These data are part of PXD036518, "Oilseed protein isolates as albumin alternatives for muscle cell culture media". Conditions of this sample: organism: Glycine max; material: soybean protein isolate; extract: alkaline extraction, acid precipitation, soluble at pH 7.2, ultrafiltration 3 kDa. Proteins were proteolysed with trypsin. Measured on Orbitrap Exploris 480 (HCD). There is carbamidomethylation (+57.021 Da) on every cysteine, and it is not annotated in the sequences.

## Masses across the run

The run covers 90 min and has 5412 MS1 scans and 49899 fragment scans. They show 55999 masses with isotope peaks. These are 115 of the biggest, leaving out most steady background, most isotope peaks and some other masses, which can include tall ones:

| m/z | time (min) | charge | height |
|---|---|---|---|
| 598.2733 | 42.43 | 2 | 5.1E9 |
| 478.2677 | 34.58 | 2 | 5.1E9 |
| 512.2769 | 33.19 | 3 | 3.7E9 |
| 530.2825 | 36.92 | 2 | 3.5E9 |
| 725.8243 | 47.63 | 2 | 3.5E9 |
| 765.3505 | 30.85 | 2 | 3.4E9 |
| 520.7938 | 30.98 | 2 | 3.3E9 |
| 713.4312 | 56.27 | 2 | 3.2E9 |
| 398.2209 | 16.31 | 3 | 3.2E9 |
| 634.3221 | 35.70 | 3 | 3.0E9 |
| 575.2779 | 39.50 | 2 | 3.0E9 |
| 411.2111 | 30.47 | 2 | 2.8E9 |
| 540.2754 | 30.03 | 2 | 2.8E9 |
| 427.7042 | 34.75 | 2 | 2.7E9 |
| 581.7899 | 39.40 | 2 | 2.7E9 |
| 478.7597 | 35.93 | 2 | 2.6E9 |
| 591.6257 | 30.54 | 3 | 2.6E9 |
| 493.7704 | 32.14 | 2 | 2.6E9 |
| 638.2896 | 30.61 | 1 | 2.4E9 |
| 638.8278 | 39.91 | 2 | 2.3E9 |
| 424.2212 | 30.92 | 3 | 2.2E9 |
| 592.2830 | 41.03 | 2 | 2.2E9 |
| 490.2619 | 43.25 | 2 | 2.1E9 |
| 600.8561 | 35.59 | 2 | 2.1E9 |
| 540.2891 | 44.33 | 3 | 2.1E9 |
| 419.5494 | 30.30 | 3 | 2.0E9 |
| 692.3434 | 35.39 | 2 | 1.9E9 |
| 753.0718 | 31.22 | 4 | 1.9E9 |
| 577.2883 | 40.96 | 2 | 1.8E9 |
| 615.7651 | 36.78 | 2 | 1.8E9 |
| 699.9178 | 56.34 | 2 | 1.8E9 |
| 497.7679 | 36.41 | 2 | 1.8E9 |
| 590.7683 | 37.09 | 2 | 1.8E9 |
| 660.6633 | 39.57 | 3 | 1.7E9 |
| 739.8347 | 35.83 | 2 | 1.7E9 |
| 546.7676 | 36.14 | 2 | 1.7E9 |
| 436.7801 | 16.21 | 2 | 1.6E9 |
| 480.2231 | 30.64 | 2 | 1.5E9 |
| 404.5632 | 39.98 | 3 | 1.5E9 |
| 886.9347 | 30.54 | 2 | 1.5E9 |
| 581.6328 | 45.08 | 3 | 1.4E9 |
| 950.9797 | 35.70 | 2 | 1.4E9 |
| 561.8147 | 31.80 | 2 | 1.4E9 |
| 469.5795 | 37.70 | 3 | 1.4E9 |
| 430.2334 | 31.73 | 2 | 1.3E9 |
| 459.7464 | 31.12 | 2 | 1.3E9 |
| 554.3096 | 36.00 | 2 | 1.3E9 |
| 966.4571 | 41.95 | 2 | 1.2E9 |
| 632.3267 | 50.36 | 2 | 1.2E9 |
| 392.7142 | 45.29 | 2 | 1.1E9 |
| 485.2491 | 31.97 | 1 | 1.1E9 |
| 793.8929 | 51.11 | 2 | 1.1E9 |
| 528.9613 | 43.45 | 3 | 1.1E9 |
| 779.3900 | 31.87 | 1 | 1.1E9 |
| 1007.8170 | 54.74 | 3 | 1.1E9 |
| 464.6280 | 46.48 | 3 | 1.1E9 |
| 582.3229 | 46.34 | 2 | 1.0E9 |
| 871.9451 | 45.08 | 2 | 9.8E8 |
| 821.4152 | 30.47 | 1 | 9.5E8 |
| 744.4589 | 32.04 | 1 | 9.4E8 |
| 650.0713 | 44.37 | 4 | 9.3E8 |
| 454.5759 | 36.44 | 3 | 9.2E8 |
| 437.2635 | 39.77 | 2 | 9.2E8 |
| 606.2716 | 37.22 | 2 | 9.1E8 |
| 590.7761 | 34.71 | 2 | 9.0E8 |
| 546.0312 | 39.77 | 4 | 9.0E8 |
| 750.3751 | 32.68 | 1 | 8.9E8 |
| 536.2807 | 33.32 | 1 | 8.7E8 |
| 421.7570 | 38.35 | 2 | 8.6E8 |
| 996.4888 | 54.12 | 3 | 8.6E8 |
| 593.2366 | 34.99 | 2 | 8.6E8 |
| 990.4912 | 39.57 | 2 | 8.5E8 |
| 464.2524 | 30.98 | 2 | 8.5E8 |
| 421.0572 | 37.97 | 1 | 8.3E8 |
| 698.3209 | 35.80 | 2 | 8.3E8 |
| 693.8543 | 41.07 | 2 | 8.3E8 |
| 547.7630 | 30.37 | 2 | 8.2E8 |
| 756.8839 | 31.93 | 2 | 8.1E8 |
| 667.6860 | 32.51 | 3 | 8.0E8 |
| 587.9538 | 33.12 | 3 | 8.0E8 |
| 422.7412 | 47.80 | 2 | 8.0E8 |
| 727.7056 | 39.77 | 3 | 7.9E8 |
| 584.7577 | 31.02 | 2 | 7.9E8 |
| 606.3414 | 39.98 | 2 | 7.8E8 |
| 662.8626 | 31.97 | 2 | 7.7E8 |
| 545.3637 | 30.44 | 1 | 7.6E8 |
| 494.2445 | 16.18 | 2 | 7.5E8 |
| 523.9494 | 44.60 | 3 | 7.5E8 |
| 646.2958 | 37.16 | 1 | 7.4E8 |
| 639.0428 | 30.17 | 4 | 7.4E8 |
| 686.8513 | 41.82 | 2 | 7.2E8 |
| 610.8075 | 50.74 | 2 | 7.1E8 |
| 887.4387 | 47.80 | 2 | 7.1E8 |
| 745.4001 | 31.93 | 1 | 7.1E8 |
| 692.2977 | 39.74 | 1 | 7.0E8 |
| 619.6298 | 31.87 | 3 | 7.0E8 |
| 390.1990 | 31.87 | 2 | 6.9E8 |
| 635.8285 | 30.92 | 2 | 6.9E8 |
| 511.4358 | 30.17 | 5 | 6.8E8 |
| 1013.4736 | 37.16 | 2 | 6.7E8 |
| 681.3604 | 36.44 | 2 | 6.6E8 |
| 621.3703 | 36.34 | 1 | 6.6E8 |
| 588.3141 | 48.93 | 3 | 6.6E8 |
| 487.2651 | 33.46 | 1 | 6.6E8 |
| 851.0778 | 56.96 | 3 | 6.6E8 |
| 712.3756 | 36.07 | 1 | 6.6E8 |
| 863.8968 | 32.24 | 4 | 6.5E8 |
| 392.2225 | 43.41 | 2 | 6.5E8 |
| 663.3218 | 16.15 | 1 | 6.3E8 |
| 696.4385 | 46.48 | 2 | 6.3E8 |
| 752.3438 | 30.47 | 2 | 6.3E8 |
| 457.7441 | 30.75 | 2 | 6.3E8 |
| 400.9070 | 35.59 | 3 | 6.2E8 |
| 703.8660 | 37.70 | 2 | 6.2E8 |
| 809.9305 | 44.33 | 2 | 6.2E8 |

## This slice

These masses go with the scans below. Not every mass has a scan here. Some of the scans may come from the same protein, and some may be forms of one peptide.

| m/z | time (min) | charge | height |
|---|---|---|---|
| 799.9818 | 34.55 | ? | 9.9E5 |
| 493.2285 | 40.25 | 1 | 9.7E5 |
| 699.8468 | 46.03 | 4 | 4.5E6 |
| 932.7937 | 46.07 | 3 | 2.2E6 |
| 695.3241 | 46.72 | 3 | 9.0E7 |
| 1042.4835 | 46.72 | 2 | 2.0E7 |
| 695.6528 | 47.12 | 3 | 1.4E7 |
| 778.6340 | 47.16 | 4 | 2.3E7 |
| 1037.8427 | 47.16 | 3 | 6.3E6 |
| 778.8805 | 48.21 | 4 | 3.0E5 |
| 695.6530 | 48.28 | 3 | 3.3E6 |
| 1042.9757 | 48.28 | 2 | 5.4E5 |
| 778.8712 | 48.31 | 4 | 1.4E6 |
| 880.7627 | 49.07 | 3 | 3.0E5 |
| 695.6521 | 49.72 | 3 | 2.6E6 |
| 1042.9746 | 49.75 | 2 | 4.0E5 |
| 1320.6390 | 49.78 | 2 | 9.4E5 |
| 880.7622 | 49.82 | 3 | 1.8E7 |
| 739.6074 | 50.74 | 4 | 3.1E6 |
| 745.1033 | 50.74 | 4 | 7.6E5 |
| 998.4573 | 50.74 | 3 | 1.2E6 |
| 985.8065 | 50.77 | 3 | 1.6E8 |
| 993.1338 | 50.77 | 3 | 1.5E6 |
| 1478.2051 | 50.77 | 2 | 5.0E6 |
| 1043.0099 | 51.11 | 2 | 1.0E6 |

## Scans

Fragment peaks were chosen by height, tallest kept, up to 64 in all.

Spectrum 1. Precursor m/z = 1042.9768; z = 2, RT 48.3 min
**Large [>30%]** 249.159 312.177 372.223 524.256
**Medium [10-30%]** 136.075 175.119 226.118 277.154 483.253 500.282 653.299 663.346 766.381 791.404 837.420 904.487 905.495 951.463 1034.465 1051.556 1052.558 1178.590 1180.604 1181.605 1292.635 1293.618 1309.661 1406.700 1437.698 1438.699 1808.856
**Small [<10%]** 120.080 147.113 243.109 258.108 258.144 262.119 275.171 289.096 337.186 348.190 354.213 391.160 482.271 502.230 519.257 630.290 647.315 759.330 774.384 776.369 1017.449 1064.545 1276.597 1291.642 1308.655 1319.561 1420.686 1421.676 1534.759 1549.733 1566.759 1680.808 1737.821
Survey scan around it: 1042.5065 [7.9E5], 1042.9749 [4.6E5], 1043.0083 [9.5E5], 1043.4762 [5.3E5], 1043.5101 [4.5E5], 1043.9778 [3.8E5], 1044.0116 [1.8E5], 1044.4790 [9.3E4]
Interpreted peaks: 120.080 [Imm-F]; 175.119 [y1]; 262.119 [b2]; 312.177 [y2]; 391.160 [b3]; 524.256 [y4]; 647.315 [y11²⁺]; 653.299 [y5]; 766.381 [y6]; 837.420 [y7]; 951.463 [y8]; 1034.465 [precursor-NH3²⁺]; 1064.545 [y9]; 1178.590 [y10]; 1276.597 [y11-NH3]; 1293.618 [y11]; 1319.561 [b11]; 1406.700 [y12]; 1534.759 [y13]
Proposed peptide: FNECQLN(deam)NLNALEPDHR
P(correct): 0.98
Source protein: Glycinin G5 (GY5, P04347)

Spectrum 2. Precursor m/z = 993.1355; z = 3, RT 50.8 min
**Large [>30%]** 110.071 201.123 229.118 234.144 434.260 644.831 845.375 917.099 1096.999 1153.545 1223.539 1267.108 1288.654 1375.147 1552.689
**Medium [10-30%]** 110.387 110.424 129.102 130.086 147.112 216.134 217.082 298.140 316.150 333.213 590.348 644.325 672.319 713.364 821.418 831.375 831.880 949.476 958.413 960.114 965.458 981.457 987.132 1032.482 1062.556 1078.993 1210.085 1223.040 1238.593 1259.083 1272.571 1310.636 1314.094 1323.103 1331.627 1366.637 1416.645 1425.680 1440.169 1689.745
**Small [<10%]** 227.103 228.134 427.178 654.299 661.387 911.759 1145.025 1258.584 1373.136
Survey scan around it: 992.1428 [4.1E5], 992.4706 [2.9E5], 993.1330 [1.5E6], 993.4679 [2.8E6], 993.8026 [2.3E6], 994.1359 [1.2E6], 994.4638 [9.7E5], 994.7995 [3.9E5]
Interpreted peaks: 110.071 [Imm-H]; 129.102 [y1-H2O]; 130.086 [y1-NH3]; 147.112 [y1]; 201.123 [a2]; 216.134 [y2-H2O]; 217.082 [int ES]; 227.103 [int PE]; 228.134 [int GGL]; 229.118 [b2]; 234.144 [y2]; 298.140 [b3-H2O]; 316.150 [b3]; 333.213 [y3]; 427.178 [b4-H2O]; 434.260 [y4]; 590.348 [y6]; 644.325 [a7]; 644.831 [y12²⁺]; 661.387 [y7]; 672.319 [b7]; 713.364 [y13²⁺]; 821.418 [y8]; 845.375 [b15²⁺]; 917.099 [y25³⁺]; 949.476 [y9]; 960.114 [y26³⁺]; 987.132 [precursor-H2O³⁺]; 1062.556 [y10]; 1078.993 [b19²⁺]; 1096.999 [y19²⁺]; 1145.025 [y20-NH3²⁺]; 1153.545 [y20²⁺]; 1210.085 [y21²⁺]; 1223.040 [b22²⁺]; 1223.539 [b22²⁺+i]; 1238.593 [y22²⁺]; 1258.584 [y23-NH3²⁺]; 1259.083 [y23-NH3²⁺+i]; 1267.108 [y23²⁺]; 1272.571 [b23²⁺]; 1288.654 [y12]; 1314.094 [b24-H2O²⁺]; 1323.103 [b24²⁺]; 1331.627 [y24²⁺]; 1366.637 [y25-NH3²⁺]; 1375.147 [y25²⁺]; 1552.689 [b14]; 1689.745 [b15]
Proposed peptide: VESEGGLIETWNSQHPELQCAGVTVSK with a sodium ion in place of a proton (+21.982 Da) (unlocalised)
P(correct): 0.90
Source protein: Glycinin G5 (GY5, P04347)

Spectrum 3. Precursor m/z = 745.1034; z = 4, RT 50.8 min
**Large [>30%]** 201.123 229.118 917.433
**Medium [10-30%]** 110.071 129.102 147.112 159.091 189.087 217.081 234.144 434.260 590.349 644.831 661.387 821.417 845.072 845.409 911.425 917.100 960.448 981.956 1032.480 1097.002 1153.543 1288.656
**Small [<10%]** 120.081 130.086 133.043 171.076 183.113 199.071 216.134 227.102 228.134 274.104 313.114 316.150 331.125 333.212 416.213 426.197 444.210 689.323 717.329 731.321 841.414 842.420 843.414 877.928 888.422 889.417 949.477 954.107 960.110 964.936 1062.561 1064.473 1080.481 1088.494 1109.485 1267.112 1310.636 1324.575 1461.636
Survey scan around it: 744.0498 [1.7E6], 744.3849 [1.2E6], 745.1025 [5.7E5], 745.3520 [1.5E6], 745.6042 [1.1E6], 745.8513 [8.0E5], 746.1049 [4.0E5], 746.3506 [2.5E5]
The same neutral mass and time as scan 2, whose y10, y12, y12²⁺, y19²⁺, y20²⁺, y23²⁺, y25³⁺ and y26³⁺ recur. So this is probably the same peptide, although on its own this scan gives no match.
Interpreted peaks: -
Proposed peptide: unassigned

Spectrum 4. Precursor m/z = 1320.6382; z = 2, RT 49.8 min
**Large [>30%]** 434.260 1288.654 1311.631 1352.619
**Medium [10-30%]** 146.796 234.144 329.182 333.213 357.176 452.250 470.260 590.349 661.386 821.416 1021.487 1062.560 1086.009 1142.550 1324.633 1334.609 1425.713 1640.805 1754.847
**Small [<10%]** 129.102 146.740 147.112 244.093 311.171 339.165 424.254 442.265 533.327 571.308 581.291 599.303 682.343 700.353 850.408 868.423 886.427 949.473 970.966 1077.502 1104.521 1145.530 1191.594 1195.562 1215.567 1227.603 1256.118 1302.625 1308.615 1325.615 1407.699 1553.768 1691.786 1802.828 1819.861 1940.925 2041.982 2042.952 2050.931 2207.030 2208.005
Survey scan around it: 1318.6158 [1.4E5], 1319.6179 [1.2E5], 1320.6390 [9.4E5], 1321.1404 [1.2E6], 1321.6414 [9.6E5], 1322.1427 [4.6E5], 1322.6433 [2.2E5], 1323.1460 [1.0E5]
Relative to scan 2, this peptide measures about 337.12 Da lighter. Shared peaks include that scan's y3, y4, y6, y7, y8, y9, y10 and y12. Shifted by that mass: that scan's b14 to 1215.567 (b11 here), b15 to 1352.619 (b12 here).
Interpreted peaks: 129.102 [y1-H2O]; 147.112 [y1]; 234.144 [y2]; 244.093 [b3]; 329.182 [a4]; 333.213 [y3]; 339.165 [b4-H2O]; 357.176 [b4]; 434.260 [y4]; 442.265 [a5]; 452.250 [b5-H2O]; 470.260 [b5]; 533.327 [y5]; 571.308 [a6]; 581.291 [b6-H2O]; 590.349 [y6]; 599.303 [b6]; 661.386 [y7]; 682.343 [b7-H2O]; 700.353 [b7]; 821.416 [y8]; 868.423 [b8-H2O]; 886.427 [b8]; 949.473 [y9]; 970.966 [y17²⁺]; 1021.487 [y18²⁺]; 1062.560 [y10]; 1077.502 [y19-NH3²⁺]; 1086.009 [y19²⁺]; 1142.550 [y20²⁺]; 1145.530 [b21-H2O²⁺]; 1191.594 [y11]; 1195.562 [b22-NH3²⁺]; 1215.567 [b11]; 1227.603 [y22²⁺]; 1256.118 [y23²⁺]; 1288.654 [y12]; 1311.631 [precursor-H2O²⁺]; 1324.633 [a12]; 1334.609 [b12-H2O]; 1352.619 [b12]; 1407.699 [y13-H2O]; 1425.713 [y13]; 1553.768 [y14]; 1640.805 [y15]; 1691.786 [b15]; 1754.847 [y16]; 1802.828 [b16-NH3]; 1819.861 [b16]; 1940.925 [y17]; 2041.982 [y18]; 2050.931 [b18]; 2207.030 [b20]
Proposed peptide: EGGLIETWNSQHPELQCAGVTVSK
P(correct): 0.99
Source protein: Glycinin G5 (GY5, P04347)

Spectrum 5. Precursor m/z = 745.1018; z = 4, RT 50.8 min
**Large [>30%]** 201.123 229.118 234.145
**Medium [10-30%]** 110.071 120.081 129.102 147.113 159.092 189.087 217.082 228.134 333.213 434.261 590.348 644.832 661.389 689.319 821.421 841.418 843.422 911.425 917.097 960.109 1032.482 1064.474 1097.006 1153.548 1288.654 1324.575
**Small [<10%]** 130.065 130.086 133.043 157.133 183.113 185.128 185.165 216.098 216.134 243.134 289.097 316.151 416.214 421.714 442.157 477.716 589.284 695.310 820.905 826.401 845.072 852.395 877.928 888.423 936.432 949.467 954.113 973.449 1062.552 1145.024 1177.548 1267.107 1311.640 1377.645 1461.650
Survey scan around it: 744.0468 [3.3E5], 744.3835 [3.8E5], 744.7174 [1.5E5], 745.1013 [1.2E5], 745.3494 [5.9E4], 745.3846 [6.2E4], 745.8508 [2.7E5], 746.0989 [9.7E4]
The same neutral mass as scan 2, in a different charge state and at about the same time. Shared peaks include scan 2's y10, y12, y12²⁺, y19²⁺, y20²⁺, y23²⁺, y25³⁺ and y26³⁺.
Interpreted peaks: 110.071 [Imm-H]; 129.102 [y1-H2O]; 130.086 [y1-NH3]; 133.043 [Imm-C(cam)]; 147.113 [y1]; 159.092 [Imm-W]; 189.087 [int ES-CO]; 201.123 [a2]; 216.098 [int SQ]; 216.134 [y2-H2O]; 217.082 [int ES]; 228.134 [int GGL]; 229.118 [b2]; 234.145 [y2]; 243.134 [int EL]; 289.097 [int QC]; 316.151 [b3]; 333.213 [y3]; 434.261 [y4]; 590.348 [y6]; 644.832 [y12²⁺]; 661.389 [y7]; 820.905 [y15²⁺]; 821.421 [y8]; 845.072 [y23³⁺]; 877.928 [y16²⁺]; 917.097 [y25³⁺]; 936.432 [b9]; 949.467 [y9]; 960.109 [y26³⁺]; 1062.552 [y10]; 1097.006 [y19²⁺]; 1145.024 [y20-NH3²⁺]; 1153.548 [y20²⁺]; 1267.107 [y23²⁺]; 1288.654 [y12]
Proposed peptide: VESEGGLIETWNSQHPELQCAGVTVSK with a sodium ion in place of a proton (+21.982 Da) (unlocalised)
P(correct): 0.90
Source protein: Glycinin G5 (GY5, P04347)

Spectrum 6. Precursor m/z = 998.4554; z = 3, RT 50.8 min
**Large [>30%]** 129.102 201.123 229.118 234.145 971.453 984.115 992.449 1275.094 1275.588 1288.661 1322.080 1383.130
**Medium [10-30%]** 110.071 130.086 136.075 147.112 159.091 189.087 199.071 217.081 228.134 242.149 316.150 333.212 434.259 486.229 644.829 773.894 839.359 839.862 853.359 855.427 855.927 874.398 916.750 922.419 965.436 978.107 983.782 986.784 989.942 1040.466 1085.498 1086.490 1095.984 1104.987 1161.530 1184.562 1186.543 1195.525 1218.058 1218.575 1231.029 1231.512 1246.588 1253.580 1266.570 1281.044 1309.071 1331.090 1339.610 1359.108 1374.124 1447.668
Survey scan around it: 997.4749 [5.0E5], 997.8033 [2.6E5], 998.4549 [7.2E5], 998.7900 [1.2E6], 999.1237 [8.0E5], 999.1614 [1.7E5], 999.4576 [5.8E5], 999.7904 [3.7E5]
Interpreted peaks: -
Proposed peptide: no peptide assigned

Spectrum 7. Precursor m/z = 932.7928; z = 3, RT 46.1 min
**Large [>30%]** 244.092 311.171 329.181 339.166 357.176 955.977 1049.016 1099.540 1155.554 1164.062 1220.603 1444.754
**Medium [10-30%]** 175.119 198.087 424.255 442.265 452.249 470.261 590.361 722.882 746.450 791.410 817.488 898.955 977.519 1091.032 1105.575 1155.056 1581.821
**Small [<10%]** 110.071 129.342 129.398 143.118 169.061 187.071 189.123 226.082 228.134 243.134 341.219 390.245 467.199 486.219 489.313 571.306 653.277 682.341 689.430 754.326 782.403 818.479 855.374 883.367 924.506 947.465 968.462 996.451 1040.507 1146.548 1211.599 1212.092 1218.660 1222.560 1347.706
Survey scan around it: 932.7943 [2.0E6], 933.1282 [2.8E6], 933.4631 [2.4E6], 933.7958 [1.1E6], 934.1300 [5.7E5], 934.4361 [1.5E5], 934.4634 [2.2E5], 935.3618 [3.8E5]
Relative to scan 4, this peptide measures about 156.09 Da heavier. Recurring here: scan 4's b3, b4 and b5. Shifted by that mass: scan 4's y2 to 390.245 (y3 here), y3 to 489.313 (y4 here), y4 to 590.361 (y5 here), y5 to 689.430 (y6 here), y6 to 746.450 (y7 here).
Interpreted peaks: 110.071 [Imm-H]; 169.061 [b2-H2O]; 175.119 [y1]; 187.071 [b2]; 226.082 [b3-H2O]; 228.134 [int GGL]; 243.134 [int IE]; 244.092 [b3]; 329.181 [a4]; 339.166 [b4-H2O]; 341.219 [int GGLI]; 357.176 [b4]; 390.245 [y3]; 442.265 [a5]; 452.249 [b5-H2O]; 467.199 [int NSQH]; 470.261 [b5]; 489.313 [y4]; 590.361 [y5]; 682.341 [b7-H2O]; 689.430 [y6]; 722.882 [y13²⁺]; 746.450 [y7]; 782.403 [y14-H2O²⁺]; 791.410 [y14²⁺]; 817.488 [y8]; 898.955 [y16²⁺]; 947.465 [y17-NH3²⁺]; 955.977 [y17²⁺]; 977.519 [y9]; 1040.507 [y18-NH3²⁺]; 1049.016 [y18²⁺]; 1091.032 [y19-NH3²⁺]; 1099.540 [y19²⁺]; 1105.575 [y10]; 1155.056 [y20-H2O²⁺]; 1155.554 [y20-NH3²⁺]; 1164.062 [y20²⁺]; 1211.599 [y21-H2O²⁺]; 1212.092 [y21-NH3²⁺]; 1218.660 [y11]; 1220.603 [y21²⁺]; 1347.706 [y12]; 1444.754 [y13]; 1581.821 [y14]
Proposed peptide: EGGLIETWNSQHPELQCAGVTVSKR
P(correct): 0.99
Source protein: Glycinin G5 (GY5, P04347)

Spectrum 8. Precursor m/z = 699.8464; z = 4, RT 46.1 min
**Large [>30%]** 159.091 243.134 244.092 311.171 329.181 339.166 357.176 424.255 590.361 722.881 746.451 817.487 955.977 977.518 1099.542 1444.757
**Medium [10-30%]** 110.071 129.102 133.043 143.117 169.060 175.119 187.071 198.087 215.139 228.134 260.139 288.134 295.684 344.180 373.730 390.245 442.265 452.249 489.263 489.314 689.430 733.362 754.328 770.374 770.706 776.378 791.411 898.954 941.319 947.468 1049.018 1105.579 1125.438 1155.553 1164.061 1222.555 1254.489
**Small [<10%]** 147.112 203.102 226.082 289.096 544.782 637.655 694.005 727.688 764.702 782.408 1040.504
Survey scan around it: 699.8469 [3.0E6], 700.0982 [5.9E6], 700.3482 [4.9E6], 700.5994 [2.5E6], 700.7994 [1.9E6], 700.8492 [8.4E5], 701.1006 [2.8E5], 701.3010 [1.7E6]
The same neutral mass as scan 7, in a different charge state and at about the same time. Shared peaks include scan 7's y13, y13²⁺, y14²⁺, y16²⁺, y17²⁺, y18²⁺, y19²⁺ and y20²⁺.
Interpreted peaks: 110.071 [Imm-H]; 133.043 [Imm-C(cam)]; 159.091 [Imm-W]; 169.060 [b2-H2O]; 175.119 [y1]; 187.071 [b2]; 215.139 [int IE-CO]; 226.082 [b3-H2O]; 228.134 [int GGL]; 243.134 [int IE]; 244.092 [b3]; 260.139 [int TW-CO]; 288.134 [int TW]; 289.096 [int QC]; 295.684 [y5²⁺]; 329.181 [a4]; 339.166 [b4-H2O]; 344.180 [int IET]; 357.176 [b4]; 373.730 [y7²⁺]; 390.245 [y3]; 452.249 [b5-H2O]; 489.263 [y9²⁺]; 489.314 [y4]; 544.782 [y10-NH3²⁺]; 590.361 [y5]; 637.655 [y17³⁺]; 689.430 [y6]; 722.881 [y13²⁺]; 733.362 [y19³⁺]; 746.451 [y7]; 776.378 [y20³⁺]; 782.408 [y14-H2O²⁺]; 791.411 [y14²⁺]; 817.487 [y8]; 898.954 [y16²⁺]; 947.468 [y17-NH3²⁺]; 955.977 [y17²⁺]; 977.518 [y9]; 1040.504 [y18-NH3²⁺]; 1049.018 [y18²⁺]; 1099.542 [y19²⁺]; 1105.579 [y10]; 1155.553 [y20-NH3²⁺]; 1164.061 [y20²⁺]; 1444.757 [y13]
Proposed peptide: EGGLIETWNSQHPELQCAGVTVSKR
P(correct): 0.99
Source protein: Glycinin G5 (GY5, P04347)

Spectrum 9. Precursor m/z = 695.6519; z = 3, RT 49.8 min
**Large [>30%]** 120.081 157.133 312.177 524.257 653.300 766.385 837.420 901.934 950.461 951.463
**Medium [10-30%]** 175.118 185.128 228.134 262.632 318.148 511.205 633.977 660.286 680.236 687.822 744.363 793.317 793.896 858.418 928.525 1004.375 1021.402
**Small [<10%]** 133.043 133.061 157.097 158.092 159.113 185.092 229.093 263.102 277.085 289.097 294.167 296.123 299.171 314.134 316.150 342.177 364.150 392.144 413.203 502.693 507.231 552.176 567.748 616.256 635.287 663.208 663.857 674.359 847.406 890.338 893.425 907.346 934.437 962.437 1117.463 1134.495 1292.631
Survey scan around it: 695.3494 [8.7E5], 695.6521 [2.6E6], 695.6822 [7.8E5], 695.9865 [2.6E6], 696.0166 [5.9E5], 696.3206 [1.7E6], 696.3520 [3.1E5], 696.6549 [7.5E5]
The same neutral mass as scan 1, in a different charge state. A modification may sit on another residue here, which would move the fragments between the two sites. Recurring here: scan 1's y1, y2, y4, y5, y6, y7 and y8.
Interpreted peaks: 120.081 [Imm-F]; 133.043 [Imm-C(cam)]; 157.133 [int AL-CO]; 158.092 [y1-NH3]; 175.118 [y1]; 185.128 [int AL]; 228.134 [int LN]; 229.093 [int NN]; 262.632 [y4²⁺]; 263.102 [b2]; 289.097 [int CQ]; 294.167 [y2-H2O]; 299.171 [int LNA]; 312.177 [y2]; 318.148 [y5-H2O²⁺]; 342.177 [int LNN]; 364.150 [a3]; 392.144 [b3]; 507.231 [y4-NH3]; 524.257 [y4]; 552.176 [b4]; 635.287 [y5-H2O]; 653.300 [y5]; 663.208 [b5-NH3]; 680.236 [b5]; 766.385 [y6]; 793.317 [b6]; 837.420 [y7]; 847.406 [y14²⁺]; 890.338 [b7-NH3]; 934.437 [y8-NH3]; 951.463 [y8]; 1004.375 [b8-NH3]; 1021.402 [b8]; 1117.463 [b9-NH3]; 1134.495 [b9]; 1292.631 [y11]
Proposed peptide: FN(deam)ECQLNNLNALEPDHR
P(correct): 0.98
Source protein: Glycinin G5 (GY5, P04347)

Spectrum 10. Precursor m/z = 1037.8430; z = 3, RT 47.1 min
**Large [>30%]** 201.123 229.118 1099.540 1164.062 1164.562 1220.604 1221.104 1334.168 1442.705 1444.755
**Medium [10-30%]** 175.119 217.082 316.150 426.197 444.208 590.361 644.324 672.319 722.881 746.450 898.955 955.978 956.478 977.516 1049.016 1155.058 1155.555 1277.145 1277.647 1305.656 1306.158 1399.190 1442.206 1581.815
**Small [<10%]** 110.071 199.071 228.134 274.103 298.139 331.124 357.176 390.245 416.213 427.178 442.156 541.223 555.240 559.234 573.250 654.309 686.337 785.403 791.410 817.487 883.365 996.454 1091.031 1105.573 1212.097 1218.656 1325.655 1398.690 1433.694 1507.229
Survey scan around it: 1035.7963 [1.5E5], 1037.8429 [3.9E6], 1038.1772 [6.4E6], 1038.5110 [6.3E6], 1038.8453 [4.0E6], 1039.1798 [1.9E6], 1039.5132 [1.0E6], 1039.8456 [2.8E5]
Against scan 7, the neutral mass is about 315.15 Da heavier. The peaks in common include that scan's y14, y14²⁺, y16²⁺, y17²⁺, y18²⁺, y19²⁺, y20²⁺ and y21²⁺. Moved by the same mass: scan 7's b3 to 559.234 (b6 here), b4 to 672.319 (b7 here), b5 to 785.403 (b8 here).
Interpreted peaks: 110.071 [Imm-H]; 175.119 [y1]; 199.071 [int ES-H2O]; 201.123 [a2]; 217.082 [int ES]; 228.134 [int GGL]; 229.118 [b2]; 274.103 [int SEG]; 298.139 [b3-H2O]; 316.150 [b3]; 331.124 [int SEGG]; 357.176 [int EGGL]; 390.245 [y3]; 427.178 [b4-H2O]; 541.223 [b6-H2O]; 559.234 [b6]; 590.361 [y5]; 644.324 [a7]; 654.309 [b7-H2O]; 672.319 [b7]; 722.881 [y13²⁺]; 746.450 [y7]; 785.403 [b8]; 791.410 [y14²⁺]; 817.487 [y8]; 898.955 [y16²⁺]; 955.978 [y17²⁺]; 956.478 [y17²⁺+i]; 977.516 [y9]; 1049.016 [y18²⁺]; 1091.031 [y19-NH3²⁺]; 1099.540 [y19²⁺]; 1105.573 [y10]; 1155.058 [y20-H2O²⁺]; 1155.555 [y20-NH3²⁺]; 1164.062 [y20²⁺]; 1164.562 [y20²⁺+i]; 1212.097 [y21-NH3²⁺]; 1218.656 [y11]; 1220.604 [y21²⁺]; 1221.104 [y21²⁺+i]; 1277.145 [y22²⁺]; 1277.647 [y22²⁺+i]; 1305.656 [y23²⁺]; 1306.158 [y23²⁺+i]; 1325.655 [y24-NH3²⁺]; 1334.168 [y24²⁺]; 1398.690 [y25²⁺]; 1399.190 [y25²⁺+i]; 1433.694 [y26-NH3²⁺]; 1442.206 [y26²⁺]; 1442.705 [y26²⁺+i]; 1444.755 [y13]; 1581.815 [y14]
Proposed peptide: VESEGGLIETWNSQHPELQCAGVTVSKR
P(correct): 0.99
Source protein: Glycinin G5 (GY5, P04347)

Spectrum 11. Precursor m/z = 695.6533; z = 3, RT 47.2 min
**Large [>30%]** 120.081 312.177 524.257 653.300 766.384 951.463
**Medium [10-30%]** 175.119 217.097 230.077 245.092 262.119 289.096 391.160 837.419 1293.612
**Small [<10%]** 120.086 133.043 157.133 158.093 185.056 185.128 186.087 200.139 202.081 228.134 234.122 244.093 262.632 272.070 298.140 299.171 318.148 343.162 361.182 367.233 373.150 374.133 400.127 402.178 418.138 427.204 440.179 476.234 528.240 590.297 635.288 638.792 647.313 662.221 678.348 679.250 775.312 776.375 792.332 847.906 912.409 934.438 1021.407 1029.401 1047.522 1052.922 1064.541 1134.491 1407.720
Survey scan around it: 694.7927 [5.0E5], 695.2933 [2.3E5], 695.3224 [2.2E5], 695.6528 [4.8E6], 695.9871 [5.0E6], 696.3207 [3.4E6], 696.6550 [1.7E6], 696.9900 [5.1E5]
The same neutral mass as scan 1, at another charge. A modification may sit on another residue here, which would move the fragments between the two sites. Shared peaks include that scan's y4, y5, y6, y7, y8, y9, y11 and y11²⁺.
Interpreted peaks: 120.081 [Imm-F]; 133.043 [Imm-C(cam)]; 157.133 [int AL-CO]; 158.093 [y1-NH3]; 175.119 [y1]; 185.128 [int AL]; 186.087 [int NA]; 200.139 [int LN-CO]; 202.081 [int NN(deam)-CO]; 228.134 [int LN]; 230.077 [int NN(deam)]; 234.122 [a2]; 244.093 [int NE]; 245.092 [b2-NH3]; 262.119 [b2]; 262.632 [y4²⁺]; 289.096 [int CQ]; 299.171 [int LNA]; 312.177 [y2]; 318.148 [y5-H2O²⁺]; 343.162 [int LNN(deam)]; 373.150 [b3-H2O]; 374.133 [b3-NH3]; 391.160 [b3]; 400.127 [int ECQ-H2O]; 402.178 [int CQL]; 418.138 [int ECQ]; 427.204 [y3]; 476.234 [y8²⁺]; 524.257 [y4]; 590.297 [y10²⁺]; 635.288 [y5-H2O]; 638.792 [y11-NH3²⁺]; 647.313 [y11²⁺]; 653.300 [y5]; 662.221 [b5-NH3]; 679.250 [b5]; 766.384 [y6]; 775.312 [b6-NH3]; 792.332 [b6]; 837.419 [y7]; 847.906 [y14²⁺]; 934.438 [y8-NH3]; 951.463 [y8]; 1021.407 [b8]; 1047.522 [y9-NH3]; 1064.541 [y9]; 1134.491 [b9]; 1293.612 [y11]
Proposed peptide: FNECQLNN(deam)LNALEPDHR
P(correct): 0.80
Also possible: FNECQLN(deam)NLNALEPDHR, probability 0.15
Source protein: Glycinin G5 (GY5, P04347)

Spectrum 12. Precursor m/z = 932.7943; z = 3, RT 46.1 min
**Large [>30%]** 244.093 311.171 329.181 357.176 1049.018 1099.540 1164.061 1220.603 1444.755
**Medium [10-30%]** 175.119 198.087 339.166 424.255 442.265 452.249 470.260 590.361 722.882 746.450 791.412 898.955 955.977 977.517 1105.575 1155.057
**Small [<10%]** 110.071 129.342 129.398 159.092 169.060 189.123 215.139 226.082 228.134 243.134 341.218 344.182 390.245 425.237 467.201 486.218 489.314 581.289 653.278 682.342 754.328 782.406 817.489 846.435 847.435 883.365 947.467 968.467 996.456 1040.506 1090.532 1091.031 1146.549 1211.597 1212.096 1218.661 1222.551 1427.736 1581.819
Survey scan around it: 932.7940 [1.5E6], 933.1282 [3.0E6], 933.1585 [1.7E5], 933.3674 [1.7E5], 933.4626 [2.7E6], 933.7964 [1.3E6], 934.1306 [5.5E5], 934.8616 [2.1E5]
Same precursor as scan 7 and at about the same time. Shared peaks include that scan's y14, y14²⁺, y16²⁺, y17²⁺, y18²⁺, y19²⁺, y20²⁺ and y21²⁺.
Interpreted peaks: 110.071 [Imm-H]; 159.092 [Imm-W]; 169.060 [b2-H2O]; 175.119 [y1]; 215.139 [int IE-CO]; 226.082 [b3-H2O]; 228.134 [int GGL]; 243.134 [int IE]; 244.093 [b3]; 329.181 [a4]; 339.166 [b4-H2O]; 341.218 [int GGLI]; 344.182 [int IET]; 357.176 [b4]; 390.245 [y3]; 442.265 [a5]; 452.249 [b5-H2O]; 467.201 [int NSQH]; 470.260 [b5]; 489.314 [y4]; 581.289 [b6-H2O]; 590.361 [y5]; 682.342 [b7-H2O]; 722.882 [y13²⁺]; 746.450 [y7]; 782.406 [y14-H2O²⁺]; 791.412 [y14²⁺]; 817.489 [y8]; 846.435 [y15-H2O²⁺]; 898.955 [y16²⁺]; 947.467 [y17-NH3²⁺]; 955.977 [y17²⁺]; 977.517 [y9]; 1040.506 [y18-NH3²⁺]; 1049.018 [y18²⁺]; 1090.532 [y19-H2O²⁺]; 1091.031 [y19-NH3²⁺]; 1099.540 [y19²⁺]; 1105.575 [y10]; 1155.057 [y20-H2O²⁺]; 1164.061 [y20²⁺]; 1211.597 [y21-H2O²⁺]; 1212.096 [y21-NH3²⁺]; 1218.661 [y11]; 1220.603 [y21²⁺]; 1427.736 [y13-NH3]; 1444.755 [y13]; 1581.819 [y14]
Proposed peptide: EGGLIETWNSQHPELQCAGVTVSKR
P(correct): 0.99
Source protein: Glycinin G5 (GY5, P04347)

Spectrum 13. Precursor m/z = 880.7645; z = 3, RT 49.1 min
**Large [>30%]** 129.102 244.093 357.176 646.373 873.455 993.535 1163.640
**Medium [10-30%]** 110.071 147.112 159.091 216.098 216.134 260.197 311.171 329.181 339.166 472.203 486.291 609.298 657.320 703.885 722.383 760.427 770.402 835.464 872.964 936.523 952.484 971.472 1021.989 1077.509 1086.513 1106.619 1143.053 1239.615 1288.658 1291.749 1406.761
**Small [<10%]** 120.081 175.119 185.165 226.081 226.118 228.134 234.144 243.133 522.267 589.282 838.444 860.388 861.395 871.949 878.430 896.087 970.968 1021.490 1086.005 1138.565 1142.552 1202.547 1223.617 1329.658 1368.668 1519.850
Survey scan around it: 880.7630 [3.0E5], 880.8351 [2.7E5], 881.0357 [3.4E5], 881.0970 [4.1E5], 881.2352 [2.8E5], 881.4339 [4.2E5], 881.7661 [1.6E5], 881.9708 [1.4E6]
The same neutral mass as scan 4, in a different charge state. The peaks in common include scan 4's b4, y1, y2, y12, y17²⁺, y18²⁺, y19²⁺ and y20²⁺.
Interpreted peaks: 110.071 [Imm-H]; 129.102 [y1-H2O]; 147.112 [y1]; 159.091 [Imm-W]; 216.098 [a3]; 216.134 [y2-H2O]; 226.081 [b3-H2O]; 228.134 [int GGL]; 234.144 [y2]; 244.093 [b3]; 329.181 [a4]; 339.166 [b4-H2O]; 357.176 [b4]; 970.968 [y17²⁺]; 971.472 [y17²⁺+i]; 1021.490 [y18²⁺]; 1021.989 [y18²⁺+i]; 1086.005 [y19²⁺]; 1142.552 [y20²⁺]; 1143.053 [y20²⁺+i]; 1288.658 [y12]
Proposed peptide: EGGLIETWNSQHPELQCAGVTVSK
P(correct): 0.90
Source protein: Glycinin G5 (GY5, P04347)

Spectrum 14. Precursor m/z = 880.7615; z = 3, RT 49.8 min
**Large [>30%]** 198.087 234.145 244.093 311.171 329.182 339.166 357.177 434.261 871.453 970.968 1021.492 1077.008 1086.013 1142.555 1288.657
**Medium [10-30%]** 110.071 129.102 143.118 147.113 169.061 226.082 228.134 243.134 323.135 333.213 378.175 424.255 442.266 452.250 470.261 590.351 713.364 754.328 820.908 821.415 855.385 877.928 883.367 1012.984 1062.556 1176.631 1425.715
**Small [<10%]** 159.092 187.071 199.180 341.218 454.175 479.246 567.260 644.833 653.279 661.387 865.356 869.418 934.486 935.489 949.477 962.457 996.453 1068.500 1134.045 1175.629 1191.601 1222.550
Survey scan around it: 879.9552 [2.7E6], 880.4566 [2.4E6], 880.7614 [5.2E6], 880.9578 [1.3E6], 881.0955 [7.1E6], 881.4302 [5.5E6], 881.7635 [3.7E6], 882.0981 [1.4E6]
The same neutral mass as scan 4, in a different charge state and at about the same time. The peaks in common include scan 4's y10, y11, y12, y13, y17²⁺, y18²⁺, y19²⁺ and y20²⁺.
Interpreted peaks: 110.071 [Imm-H]; 129.102 [y1-H2O]; 147.113 [y1]; 159.092 [Imm-W]; 169.061 [b2-H2O]; 187.071 [b2]; 226.082 [b3-H2O]; 228.134 [int GGL]; 234.145 [y2]; 243.134 [int IE]; 244.093 [b3]; 329.182 [a4]; 333.213 [y3]; 339.166 [b4-H2O]; 341.218 [int GGLI]; 357.177 [b4]; 434.261 [y4]; 442.266 [a5]; 452.250 [b5-H2O]; 470.261 [b5]; 590.351 [y6]; 644.833 [y12²⁺]; 661.387 [y7]; 713.364 [y13²⁺]; 820.908 [y15²⁺]; 821.415 [y8]; 869.418 [y16-NH3²⁺]; 877.928 [y16²⁺]; 949.477 [y9]; 962.457 [y17-NH3²⁺]; 970.968 [y17²⁺]; 1012.984 [y18-NH3²⁺]; 1021.492 [y18²⁺]; 1062.556 [y10]; 1077.008 [y19-H2O²⁺]; 1086.013 [y19²⁺]; 1134.045 [y20-NH3²⁺]; 1142.555 [y20²⁺]; 1191.601 [y11]; 1288.657 [y12]; 1425.715 [y13]
Proposed peptide: EGGLIETWNSQHPELQCAGVTVSK
P(correct): 0.99
Source protein: Glycinin G5 (GY5, P04347)

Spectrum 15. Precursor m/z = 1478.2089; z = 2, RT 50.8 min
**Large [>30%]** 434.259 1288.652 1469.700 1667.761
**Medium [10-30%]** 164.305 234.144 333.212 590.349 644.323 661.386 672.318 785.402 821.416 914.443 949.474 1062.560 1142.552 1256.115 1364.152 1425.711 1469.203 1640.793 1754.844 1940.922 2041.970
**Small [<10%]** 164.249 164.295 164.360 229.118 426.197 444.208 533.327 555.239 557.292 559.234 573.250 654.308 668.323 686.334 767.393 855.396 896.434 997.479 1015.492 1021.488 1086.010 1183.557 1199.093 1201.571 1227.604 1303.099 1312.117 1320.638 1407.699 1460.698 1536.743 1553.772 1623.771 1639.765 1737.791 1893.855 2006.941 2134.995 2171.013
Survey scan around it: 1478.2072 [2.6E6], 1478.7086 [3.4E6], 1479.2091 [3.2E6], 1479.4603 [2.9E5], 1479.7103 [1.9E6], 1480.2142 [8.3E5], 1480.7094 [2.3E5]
Relative to scan 5, the neutral mass is about 21.97 Da lighter. Recurring here: scan 5's y3, y4, y6, y7, y8, y9, y10 and y12. Moved by the same mass, divided by the ion's charge: that scan's b9 to 914.443, y19²⁺ to 1086.010, y20²⁺ to 1142.552, y23²⁺ to 1256.115.
Interpreted peaks: 229.118 [b2]; 234.144 [y2]; 333.212 [y3]; 434.259 [y4]; 533.327 [y5]; 559.234 [b6]; 590.349 [y6]; 644.323 [a7]; 654.308 [b7-H2O]; 661.386 [y7]; 672.318 [b7]; 767.393 [b8-H2O]; 785.402 [b8]; 821.416 [y8]; 896.434 [b9-H2O]; 914.443 [b9]; 949.474 [y9]; 997.479 [b10-H2O]; 1015.492 [b10]; 1021.488 [y18²⁺]; 1062.560 [y10]; 1086.010 [y19²⁺]; 1142.552 [y20²⁺]; 1199.093 [y21²⁺]; 1201.571 [b11]; 1227.604 [y22²⁺]; 1256.115 [y23²⁺]; 1288.652 [y12]; 1303.099 [b24-H2O²⁺]; 1320.638 [y24²⁺]; 1364.152 [y25²⁺]; 1407.699 [y13-H2O]; 1425.711 [y13]; 1469.203 [precursor-H2O²⁺]; 1469.700 [precursor-NH3²⁺]; 1536.743 [y14-NH3]; 1553.772 [y14]; 1623.771 [y15-NH3]; 1639.765 [a15]; 1640.793 [y15]; 1667.761 [b15]; 1754.844 [y16]; 1893.855 [b17]; 1940.922 [y17]; 2006.941 [b18]; 2041.970 [y18]; 2134.995 [b19]; 2171.013 [y19]
Proposed peptide: VESEGGLIETWNSQHPELQCAGVTVSK
P(correct): 0.99
Source protein: Glycinin G5 (GY5, P04347)

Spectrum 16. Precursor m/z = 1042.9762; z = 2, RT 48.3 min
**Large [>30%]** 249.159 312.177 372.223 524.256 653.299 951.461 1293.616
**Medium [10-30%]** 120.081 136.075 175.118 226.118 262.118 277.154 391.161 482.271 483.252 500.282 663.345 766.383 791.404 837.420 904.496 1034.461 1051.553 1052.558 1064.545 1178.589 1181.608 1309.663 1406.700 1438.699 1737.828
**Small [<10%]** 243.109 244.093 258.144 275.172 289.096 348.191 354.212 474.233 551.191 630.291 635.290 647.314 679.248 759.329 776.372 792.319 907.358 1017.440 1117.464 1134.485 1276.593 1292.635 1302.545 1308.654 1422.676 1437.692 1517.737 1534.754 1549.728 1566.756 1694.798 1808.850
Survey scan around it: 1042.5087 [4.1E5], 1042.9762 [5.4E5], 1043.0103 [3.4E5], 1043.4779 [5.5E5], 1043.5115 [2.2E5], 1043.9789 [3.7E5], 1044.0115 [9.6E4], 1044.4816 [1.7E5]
Same precursor as scan 1 and at about the same time. Shared peaks include scan 1's y7, y8, y9, y10, y11, y11²⁺, y12 and y13.
Interpreted peaks: 120.081 [Imm-F]; 175.118 [y1]; 244.093 [int NE]; 262.118 [b2]; 289.096 [int CQ]; 312.177 [y2]; 391.161 [b3]; 524.256 [y4]; 551.191 [b4]; 635.290 [y5-H2O]; 647.314 [y11²⁺]; 653.299 [y5]; 679.248 [b5]; 766.383 [y6]; 837.420 [y7]; 907.358 [b7]; 951.461 [y8]; 1034.461 [precursor-NH3²⁺]; 1064.545 [y9]; 1117.464 [b9-NH3]; 1134.485 [b9]; 1178.589 [y10]; 1276.593 [y11-NH3]; 1293.616 [y11]; 1302.545 [b11-NH3]; 1406.700 [y12]; 1517.737 [y13-NH3]; 1534.754 [y13]; 1694.798 [y14]
Proposed peptide: FNECQLN(deam)NLNALEPDHR
P(correct): 0.99
Source protein: Glycinin G5 (GY5, P04347)

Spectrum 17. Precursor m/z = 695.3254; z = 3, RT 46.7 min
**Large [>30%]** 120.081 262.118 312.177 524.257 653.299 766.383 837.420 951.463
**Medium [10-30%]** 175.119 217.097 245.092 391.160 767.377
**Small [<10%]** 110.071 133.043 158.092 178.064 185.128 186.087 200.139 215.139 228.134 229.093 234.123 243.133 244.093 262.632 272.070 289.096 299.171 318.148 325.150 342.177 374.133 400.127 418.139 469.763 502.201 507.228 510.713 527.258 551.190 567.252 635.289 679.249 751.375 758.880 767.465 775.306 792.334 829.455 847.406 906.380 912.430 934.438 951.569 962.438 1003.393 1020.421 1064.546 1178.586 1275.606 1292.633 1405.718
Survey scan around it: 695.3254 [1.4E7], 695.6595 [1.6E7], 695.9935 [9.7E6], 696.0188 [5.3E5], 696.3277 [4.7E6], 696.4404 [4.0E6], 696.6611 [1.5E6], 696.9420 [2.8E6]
Compared with scan 9, this peptide measures about 0.98 Da lighter. Recurring here: scan 9's y4, y4²⁺, y5, y6, y7, y8, y11 and y14²⁺. Moved by the same mass: that scan's b2 to 262.118, b3 to 391.160, b4 to 551.190, b5 to 679.249, b6 to 792.334.
Interpreted peaks: 110.071 [Imm-H]; 120.081 [Imm-F]; 133.043 [Imm-C(cam)]; 158.092 [y1-NH3]; 175.119 [y1]; 185.128 [int AL]; 186.087 [int NA]; 200.139 [int LN-CO]; 215.139 [int LE-CO]; 228.134 [int LN]; 229.093 [int NN]; 234.123 [a2]; 243.133 [int LE]; 244.093 [int NE]; 245.092 [b2-NH3]; 262.118 [b2]; 262.632 [y4²⁺]; 289.096 [int CQ]; 299.171 [int LNA]; 312.177 [y2]; 318.148 [y5-H2O²⁺]; 342.177 [int LNN]; 374.133 [b3-NH3]; 391.160 [b3]; 400.127 [int ECQ-H2O]; 418.139 [int ECQ]; 507.228 [y4-NH3]; 524.257 [y4]; 551.190 [b4]; 635.289 [y5-H2O]; 653.299 [y5]; 679.249 [b5]; 758.880 [y13-NH3²⁺]; 766.383 [y6]; 775.306 [b6-NH3]; 792.334 [b6]; 837.420 [y7]; 847.406 [y14²⁺]; 906.380 [b7]; 934.438 [y8-NH3]; 951.463 [y8]; 1003.393 [b8-NH3]; 1020.421 [b8]; 1064.546 [y9]; 1178.586 [y10]; 1275.606 [y11-NH3]; 1292.633 [y11]; 1405.718 [y12]
Proposed peptide: FNECQLNNLNALEPDHR
P(correct): 0.99
Source protein: Glycinin G5 (GY5, P04347)

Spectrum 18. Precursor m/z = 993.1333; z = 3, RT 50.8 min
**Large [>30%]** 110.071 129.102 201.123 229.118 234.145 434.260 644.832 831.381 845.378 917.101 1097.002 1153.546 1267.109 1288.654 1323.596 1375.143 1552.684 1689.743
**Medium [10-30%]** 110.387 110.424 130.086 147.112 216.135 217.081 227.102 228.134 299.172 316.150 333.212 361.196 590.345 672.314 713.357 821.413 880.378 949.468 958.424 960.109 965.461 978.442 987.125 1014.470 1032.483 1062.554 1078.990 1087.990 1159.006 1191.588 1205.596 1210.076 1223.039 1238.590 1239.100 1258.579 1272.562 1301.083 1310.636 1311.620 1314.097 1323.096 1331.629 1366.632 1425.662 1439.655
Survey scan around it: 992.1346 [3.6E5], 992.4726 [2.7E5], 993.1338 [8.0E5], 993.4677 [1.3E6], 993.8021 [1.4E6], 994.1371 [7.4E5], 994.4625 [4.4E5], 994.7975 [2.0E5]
Same neutral mass as scan 5, at another charge and at about the same time. Shared peaks include that scan's y10, y12, y12²⁺, y19²⁺, y20²⁺, y23²⁺, y25³⁺ and y26³⁺.
Interpreted peaks: 110.071 [Imm-H]; 129.102 [y1-H2O]; 130.086 [y1-NH3]; 147.112 [y1]; 201.123 [a2]; 216.135 [y2-H2O]; 217.081 [int ES]; 227.102 [int PE]; 228.134 [int GGL]; 229.118 [b2]; 234.145 [y2]; 316.150 [b3]; 333.212 [y3]; 434.260 [y4]; 590.345 [y6]; 644.832 [y12²⁺]; 672.314 [b7]; 713.357 [y13²⁺]; 821.413 [y8]; 845.378 [b15²⁺]; 917.101 [y25³⁺]; 949.468 [y9]; 958.424 [b17²⁺]; 960.109 [y26³⁺]; 987.125 [precursor-H2O³⁺]; 1062.554 [y10]; 1078.990 [b19²⁺]; 1087.990 [y19-H2O²⁺]; 1097.002 [y19²⁺]; 1153.546 [y20²⁺]; 1159.006 [b20²⁺]; 1191.588 [y11]; 1210.076 [y21²⁺]; 1223.039 [b22²⁺]; 1238.590 [y22²⁺]; 1239.100 [y22²⁺+i]; 1258.579 [y23-NH3²⁺]; 1267.109 [y23²⁺]; 1272.562 [b23²⁺]; 1288.654 [y12]; 1314.097 [b24-H2O²⁺]; 1323.096 [b24²⁺]; 1323.596 [b24²⁺+i]; 1331.629 [y24²⁺]; 1366.632 [y25-NH3²⁺]; 1375.143 [y25²⁺]; 1439.655 [y26²⁺]; 1552.684 [b14]; 1689.743 [b15]
Proposed peptide: VESEGGLIETWNSQHPELQCAGVTVSK and a sodium ion in place of a proton (+21.982 Da), position not fixed by the fragments
P(correct): 0.90
Source protein: Glycinin G5 (GY5, P04347)

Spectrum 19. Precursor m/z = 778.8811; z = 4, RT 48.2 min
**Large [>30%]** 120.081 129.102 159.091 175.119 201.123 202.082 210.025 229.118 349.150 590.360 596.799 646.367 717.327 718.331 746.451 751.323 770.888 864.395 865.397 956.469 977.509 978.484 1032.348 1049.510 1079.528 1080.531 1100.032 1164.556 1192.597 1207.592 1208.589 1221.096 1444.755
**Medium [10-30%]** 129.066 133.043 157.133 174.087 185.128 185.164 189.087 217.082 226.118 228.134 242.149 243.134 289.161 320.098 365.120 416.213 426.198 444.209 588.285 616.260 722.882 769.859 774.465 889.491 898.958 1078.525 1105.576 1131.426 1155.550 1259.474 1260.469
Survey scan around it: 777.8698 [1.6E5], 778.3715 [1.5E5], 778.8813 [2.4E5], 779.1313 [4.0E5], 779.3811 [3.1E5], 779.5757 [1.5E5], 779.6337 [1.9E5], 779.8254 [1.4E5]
Relative to scan 10, the neutral mass is about 0.99 Da heavier. Shared peaks include scan 10's y1, y5, y7, y9, y10, y13, y13²⁺ and y16²⁺. Shifted by that mass, divided by the ion's charge: that scan's y17²⁺ to 956.469, y18²⁺ to 1049.510, y19²⁺ to 1100.032, y20²⁺ to 1164.556, y21²⁺ to 1221.096.
Interpreted peaks: 133.043 [Imm-C(cam)]; 159.091 [Imm-W]; 175.119 [y1]; 201.123 [a2]; 228.134 [int GGL]; 229.118 [b2]; 590.360 [y5]; 722.882 [y13²⁺]; 746.451 [y7]; 898.958 [y16²⁺]; 956.469 [y17²⁺]; 977.509 [y9]; 1049.510 [y18²⁺]; 1100.032 [y19²⁺]; 1105.576 [y10]; 1155.550 [y20-H2O²⁺]; 1164.556 [y20²⁺]; 1221.096 [y21²⁺]; 1444.755 [y13]
Proposed peptide: VESEGGLIETWN(deam)SQHPELQCAGVTVSKR
P(correct): 0.90
Source protein: Glycinin G5 (GY5, P04347)

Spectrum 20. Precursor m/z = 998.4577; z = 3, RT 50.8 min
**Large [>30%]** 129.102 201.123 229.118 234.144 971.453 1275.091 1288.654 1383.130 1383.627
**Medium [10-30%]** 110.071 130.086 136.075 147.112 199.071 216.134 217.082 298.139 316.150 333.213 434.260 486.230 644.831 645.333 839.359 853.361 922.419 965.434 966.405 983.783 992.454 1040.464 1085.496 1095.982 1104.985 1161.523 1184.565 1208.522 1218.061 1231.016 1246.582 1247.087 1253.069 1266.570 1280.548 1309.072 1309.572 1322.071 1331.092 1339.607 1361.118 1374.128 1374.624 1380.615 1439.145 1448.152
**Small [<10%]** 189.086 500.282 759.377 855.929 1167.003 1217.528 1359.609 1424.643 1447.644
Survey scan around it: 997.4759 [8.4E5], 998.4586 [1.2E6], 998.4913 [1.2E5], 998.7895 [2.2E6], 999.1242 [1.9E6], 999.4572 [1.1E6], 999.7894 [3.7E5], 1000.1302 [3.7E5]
Against scan 15, this peptide measures about 37.95 Da heavier. Recurring here: scan 15's b2, y2, y3, y4 and y12. Moved by the same mass, divided by the ion's charge: scan 15's y19²⁺ to 1104.985, y20²⁺ to 1161.523, y21²⁺ to 1218.061, y22²⁺ to 1246.582, y23²⁺ to 1275.091.
Interpreted peaks: 110.071 [Imm-H]; 129.102 [y1-H2O]; 130.086 [y1-NH3]; 147.112 [y1]; 189.086 [int ES-CO]; 199.071 [int ES-H2O]; 201.123 [a2]; 216.134 [y2-H2O]; 217.082 [int ES]; 229.118 [b2]; 234.144 [y2]; 298.139 [b3-H2O]; 316.150 [b3]; 333.213 [y3]; 434.260 [y4]; 644.831 [y12²⁺]; 645.333 [y12²⁺+i]; 853.361 [b15²⁺]; 922.419 [y25³⁺]; 965.434 [y26³⁺]; 966.405 [b17²⁺]; 992.454 [precursor-H2O³⁺]; 1095.982 [y19-H2O²⁺]; 1104.985 [y19²⁺]; 1161.523 [y20²⁺]; 1167.003 [b20²⁺]; 1218.061 [y21²⁺]; 1231.016 [b22²⁺]; 1246.582 [y22²⁺]; 1247.087 [y22²⁺+i]; 1266.570 [y23-NH3²⁺]; 1275.091 [y23²⁺]; 1280.548 [b23²⁺]; 1288.654 [y12]; 1322.071 [b24-H2O²⁺]; 1331.092 [b24²⁺]; 1339.607 [y24²⁺]; 1374.128 [y25-H2O²⁺]; 1374.624 [y25-NH3²⁺]; 1380.615 [b25²⁺]; 1383.130 [y25²⁺]; 1383.627 [y25²⁺+i]; 1439.145 [y26-NH3²⁺]; 1447.644 [y26²⁺]; 1448.152 [y26²⁺+i]
Proposed peptide: VESEGGLIETWNSQHPELQCAGVTVSK with a calcium ion in place of two protons (+37.947 Da) (unlocalised)
P(correct): 0.90
Source protein: Glycinin G5 (GY5, P04347)

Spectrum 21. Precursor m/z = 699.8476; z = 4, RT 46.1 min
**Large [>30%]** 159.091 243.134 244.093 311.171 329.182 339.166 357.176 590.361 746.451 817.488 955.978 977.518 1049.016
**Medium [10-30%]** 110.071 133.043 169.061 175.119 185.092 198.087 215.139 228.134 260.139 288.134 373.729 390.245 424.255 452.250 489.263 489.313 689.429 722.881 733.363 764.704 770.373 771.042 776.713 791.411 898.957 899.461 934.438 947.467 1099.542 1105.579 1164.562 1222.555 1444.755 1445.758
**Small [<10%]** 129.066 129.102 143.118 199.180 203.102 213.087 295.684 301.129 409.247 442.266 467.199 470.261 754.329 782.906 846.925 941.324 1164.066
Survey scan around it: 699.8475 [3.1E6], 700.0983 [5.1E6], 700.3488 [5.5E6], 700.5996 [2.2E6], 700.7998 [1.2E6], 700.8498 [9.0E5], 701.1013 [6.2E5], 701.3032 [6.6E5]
Same neutral mass as scan 12, at another charge and at about the same time. The peaks in common include that scan's y13, y13²⁺, y14²⁺, y16²⁺, y17²⁺, y18²⁺, y19²⁺ and y20²⁺.
Interpreted peaks: 110.071 [Imm-H]; 129.066 [int AG]; 133.043 [Imm-C(cam)]; 159.091 [Imm-W]; 169.061 [b2-H2O]; 175.119 [y1]; 215.139 [int IE-CO]; 228.134 [int GGL]; 243.134 [int IE]; 244.093 [b3]; 260.139 [int TW-CO]; 288.134 [int TW]; 295.684 [y5²⁺]; 301.129 [int WN]; 329.182 [a4]; 339.166 [b4-H2O]; 357.176 [b4]; 373.729 [y7²⁺]; 390.245 [y3]; 409.247 [y8²⁺]; 442.266 [a5]; 452.250 [b5-H2O]; 467.199 [int NSQH]; 470.261 [b5]; 489.263 [y9²⁺]; 489.313 [y4]; 590.361 [y5]; 689.429 [y6]; 722.881 [y13²⁺]; 733.363 [y19³⁺]; 746.451 [y7]; 791.411 [y14²⁺]; 817.488 [y8]; 846.925 [y15-NH3²⁺]; 898.957 [y16²⁺]; 899.461 [y16²⁺+i]; 947.467 [y17-NH3²⁺]; 955.978 [y17²⁺]; 977.518 [y9]; 1049.016 [y18²⁺]; 1099.542 [y19²⁺]; 1105.579 [y10]; 1164.066 [y20²⁺]; 1164.562 [y20²⁺+i]; 1444.755 [y13]; 1445.758 [y13+i]
Proposed peptide: EGGLIETWNSQHPELQCAGVTVSKR
P(correct): 0.99
Source protein: Glycinin G5 (GY5, P04347)

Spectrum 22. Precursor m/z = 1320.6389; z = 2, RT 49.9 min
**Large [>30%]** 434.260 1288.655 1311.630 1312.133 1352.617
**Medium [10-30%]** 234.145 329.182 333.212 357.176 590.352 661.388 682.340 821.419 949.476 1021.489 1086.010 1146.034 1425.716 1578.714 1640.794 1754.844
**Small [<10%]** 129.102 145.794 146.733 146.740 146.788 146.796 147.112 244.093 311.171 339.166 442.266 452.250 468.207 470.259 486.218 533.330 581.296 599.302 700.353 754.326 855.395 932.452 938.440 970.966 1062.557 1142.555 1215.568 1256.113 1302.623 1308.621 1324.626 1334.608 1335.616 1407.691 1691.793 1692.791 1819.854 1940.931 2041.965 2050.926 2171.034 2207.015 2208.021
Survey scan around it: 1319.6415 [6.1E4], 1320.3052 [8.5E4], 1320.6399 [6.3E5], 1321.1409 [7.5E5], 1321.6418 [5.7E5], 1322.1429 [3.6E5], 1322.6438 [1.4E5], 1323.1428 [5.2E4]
The same neutral mass as scan 14, in a different charge state and at about the same time. The peaks in common include that scan's y9, y10, y12, y13, y17²⁺, y18²⁺, y19²⁺ and y20²⁺.
Interpreted peaks: 129.102 [y1-H2O]; 147.112 [y1]; 234.145 [y2]; 244.093 [b3]; 329.182 [a4]; 333.212 [y3]; 339.166 [b4-H2O]; 357.176 [b4]; 434.260 [y4]; 442.266 [a5]; 452.250 [b5-H2O]; 470.259 [b5]; 533.330 [y5]; 581.296 [b6-H2O]; 590.352 [y6]; 599.302 [b6]; 661.388 [y7]; 682.340 [b7-H2O]; 700.353 [b7]; 821.419 [y8]; 932.452 [y9-NH3]; 949.476 [y9]; 970.966 [y17²⁺]; 1021.489 [y18²⁺]; 1062.557 [y10]; 1086.010 [y19²⁺]; 1142.555 [y20²⁺]; 1215.568 [b11]; 1256.113 [y23²⁺]; 1288.655 [y12]; 1311.630 [precursor-H2O²⁺]; 1312.133 [precursor-NH3²⁺]; 1324.626 [a12]; 1334.608 [b12-H2O]; 1335.616 [b12-H2O+i]; 1352.617 [b12]; 1407.691 [y13-H2O]; 1425.716 [y13]; 1578.714 [b14]; 1640.794 [y15]; 1691.793 [b15]; 1692.791 [b15+i]; 1754.844 [y16]; 1819.854 [b16]; 1940.931 [y17]; 2041.965 [y18]; 2050.926 [b18]; 2207.015 [b20]; 2208.021 [b20+i]
Proposed peptide: EGGLIETWNSQHPELQCAGVTVSK
P(correct): 0.99
Source protein: Glycinin G5 (GY5, P04347)

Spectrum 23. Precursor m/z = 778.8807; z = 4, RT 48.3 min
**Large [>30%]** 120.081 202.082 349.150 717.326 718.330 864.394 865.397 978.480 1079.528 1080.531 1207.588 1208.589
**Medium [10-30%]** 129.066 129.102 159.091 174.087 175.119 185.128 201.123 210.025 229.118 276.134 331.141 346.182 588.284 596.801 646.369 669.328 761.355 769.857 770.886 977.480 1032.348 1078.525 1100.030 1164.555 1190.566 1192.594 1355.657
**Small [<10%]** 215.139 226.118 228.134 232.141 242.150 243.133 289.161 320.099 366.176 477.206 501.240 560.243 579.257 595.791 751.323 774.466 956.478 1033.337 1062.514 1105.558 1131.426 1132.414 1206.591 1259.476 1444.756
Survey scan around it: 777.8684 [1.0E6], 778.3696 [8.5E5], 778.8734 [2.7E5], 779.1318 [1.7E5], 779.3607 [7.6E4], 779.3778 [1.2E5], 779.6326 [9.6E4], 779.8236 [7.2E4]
Interpreted peaks: 159.091 [Imm-W]; 175.119 [y1]; 201.123 [a2]; 229.118 [b2]; 956.478 [y17²⁺]; 1100.030 [y19²⁺]; 1164.555 [y20²⁺]; 1444.756 [y13]
Proposed peptide: VESEGGLIETWN(deam)SQHPELQCAGVTVSKR
P(correct): 0.50
Also possible: VESEGGLIETWNSQ(deam)HPELQCAGVTVSKR, probability 0.20
Source protein: Glycinin G5 (GY5, P04347), if the peptide is right

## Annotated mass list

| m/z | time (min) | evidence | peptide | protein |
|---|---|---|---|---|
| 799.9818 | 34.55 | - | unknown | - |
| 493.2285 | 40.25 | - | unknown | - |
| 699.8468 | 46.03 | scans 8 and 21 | EGGLIETWNSQHPELQCAGVTVSKR | GY5 |
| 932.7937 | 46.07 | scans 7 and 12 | EGGLIETWNSQHPELQCAGVTVSKR | GY5 |
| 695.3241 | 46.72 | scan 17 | FNECQLNNLNALEPDHR | GY5 |
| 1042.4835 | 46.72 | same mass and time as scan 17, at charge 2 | FNECQLNNLNALEPDHR | GY5 |
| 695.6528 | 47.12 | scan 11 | FNECQLNN(deam)LNALEPDHR (site uncertain) | GY5 |
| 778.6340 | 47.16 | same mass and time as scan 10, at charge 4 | VESEGGLIETWNSQHPELQCAGVTVSKR | GY5 |
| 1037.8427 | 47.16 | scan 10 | VESEGGLIETWNSQHPELQCAGVTVSKR | GY5 |
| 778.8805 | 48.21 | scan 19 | VESEGGLIETWN(deam)SQHPELQCAGVTVSKR | GY5 |
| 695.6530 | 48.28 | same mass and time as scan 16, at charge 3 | FNECQLN(deam)NLNALEPDHR | GY5 |
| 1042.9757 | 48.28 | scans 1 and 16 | FNECQLN(deam)NLNALEPDHR | GY5 |
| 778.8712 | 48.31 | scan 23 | VESEGGLIETWN(deam)SQHPELQCAGVTVSKR (only a guess) | GY5, if the peptide is right |
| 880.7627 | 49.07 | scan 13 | EGGLIETWNSQHPELQCAGVTVSK | GY5 |
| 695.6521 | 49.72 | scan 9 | FN(deam)ECQLNNLNALEPDHR | GY5 |
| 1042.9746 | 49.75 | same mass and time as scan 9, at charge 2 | FN(deam)ECQLNNLNALEPDHR | GY5 |
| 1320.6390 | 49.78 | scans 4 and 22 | EGGLIETWNSQHPELQCAGVTVSK | GY5 |
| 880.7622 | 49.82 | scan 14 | EGGLIETWNSQHPELQCAGVTVSK | GY5 |
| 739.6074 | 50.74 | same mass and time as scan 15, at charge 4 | VESEGGLIETWNSQHPELQCAGVTVSK | GY5 |
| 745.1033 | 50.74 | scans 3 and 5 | VESEGGLIETWNSQHPELQCAGVTVSK + a sodium ion in place of a proton (+21.982 Da) (site open) | GY5 |
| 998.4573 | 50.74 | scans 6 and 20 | VESEGGLIETWNSQHPELQCAGVTVSK plus a calcium ion in place of two protons (+37.947 Da), site not determined | GY5 |
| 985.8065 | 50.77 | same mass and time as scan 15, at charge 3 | VESEGGLIETWNSQHPELQCAGVTVSK | GY5 |
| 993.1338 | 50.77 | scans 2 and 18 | VESEGGLIETWNSQHPELQCAGVTVSK with a sodium ion in place of a proton (+21.982 Da) (unlocalised) | GY5 |
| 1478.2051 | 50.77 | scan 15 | VESEGGLIETWNSQHPELQCAGVTVSK | GY5 |
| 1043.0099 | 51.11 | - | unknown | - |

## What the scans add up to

- Scans 1, 2, 4, 5, 7, 8, 9, 10, 11, 12, 13, 14, 15, 16, 17, 18, 19, 20, 21 and 22: 5 peptides of Glycinin G5 (GY5, P04347). These scans cover residues 30-74 of its 516 residues. Scan 23 may belong here too.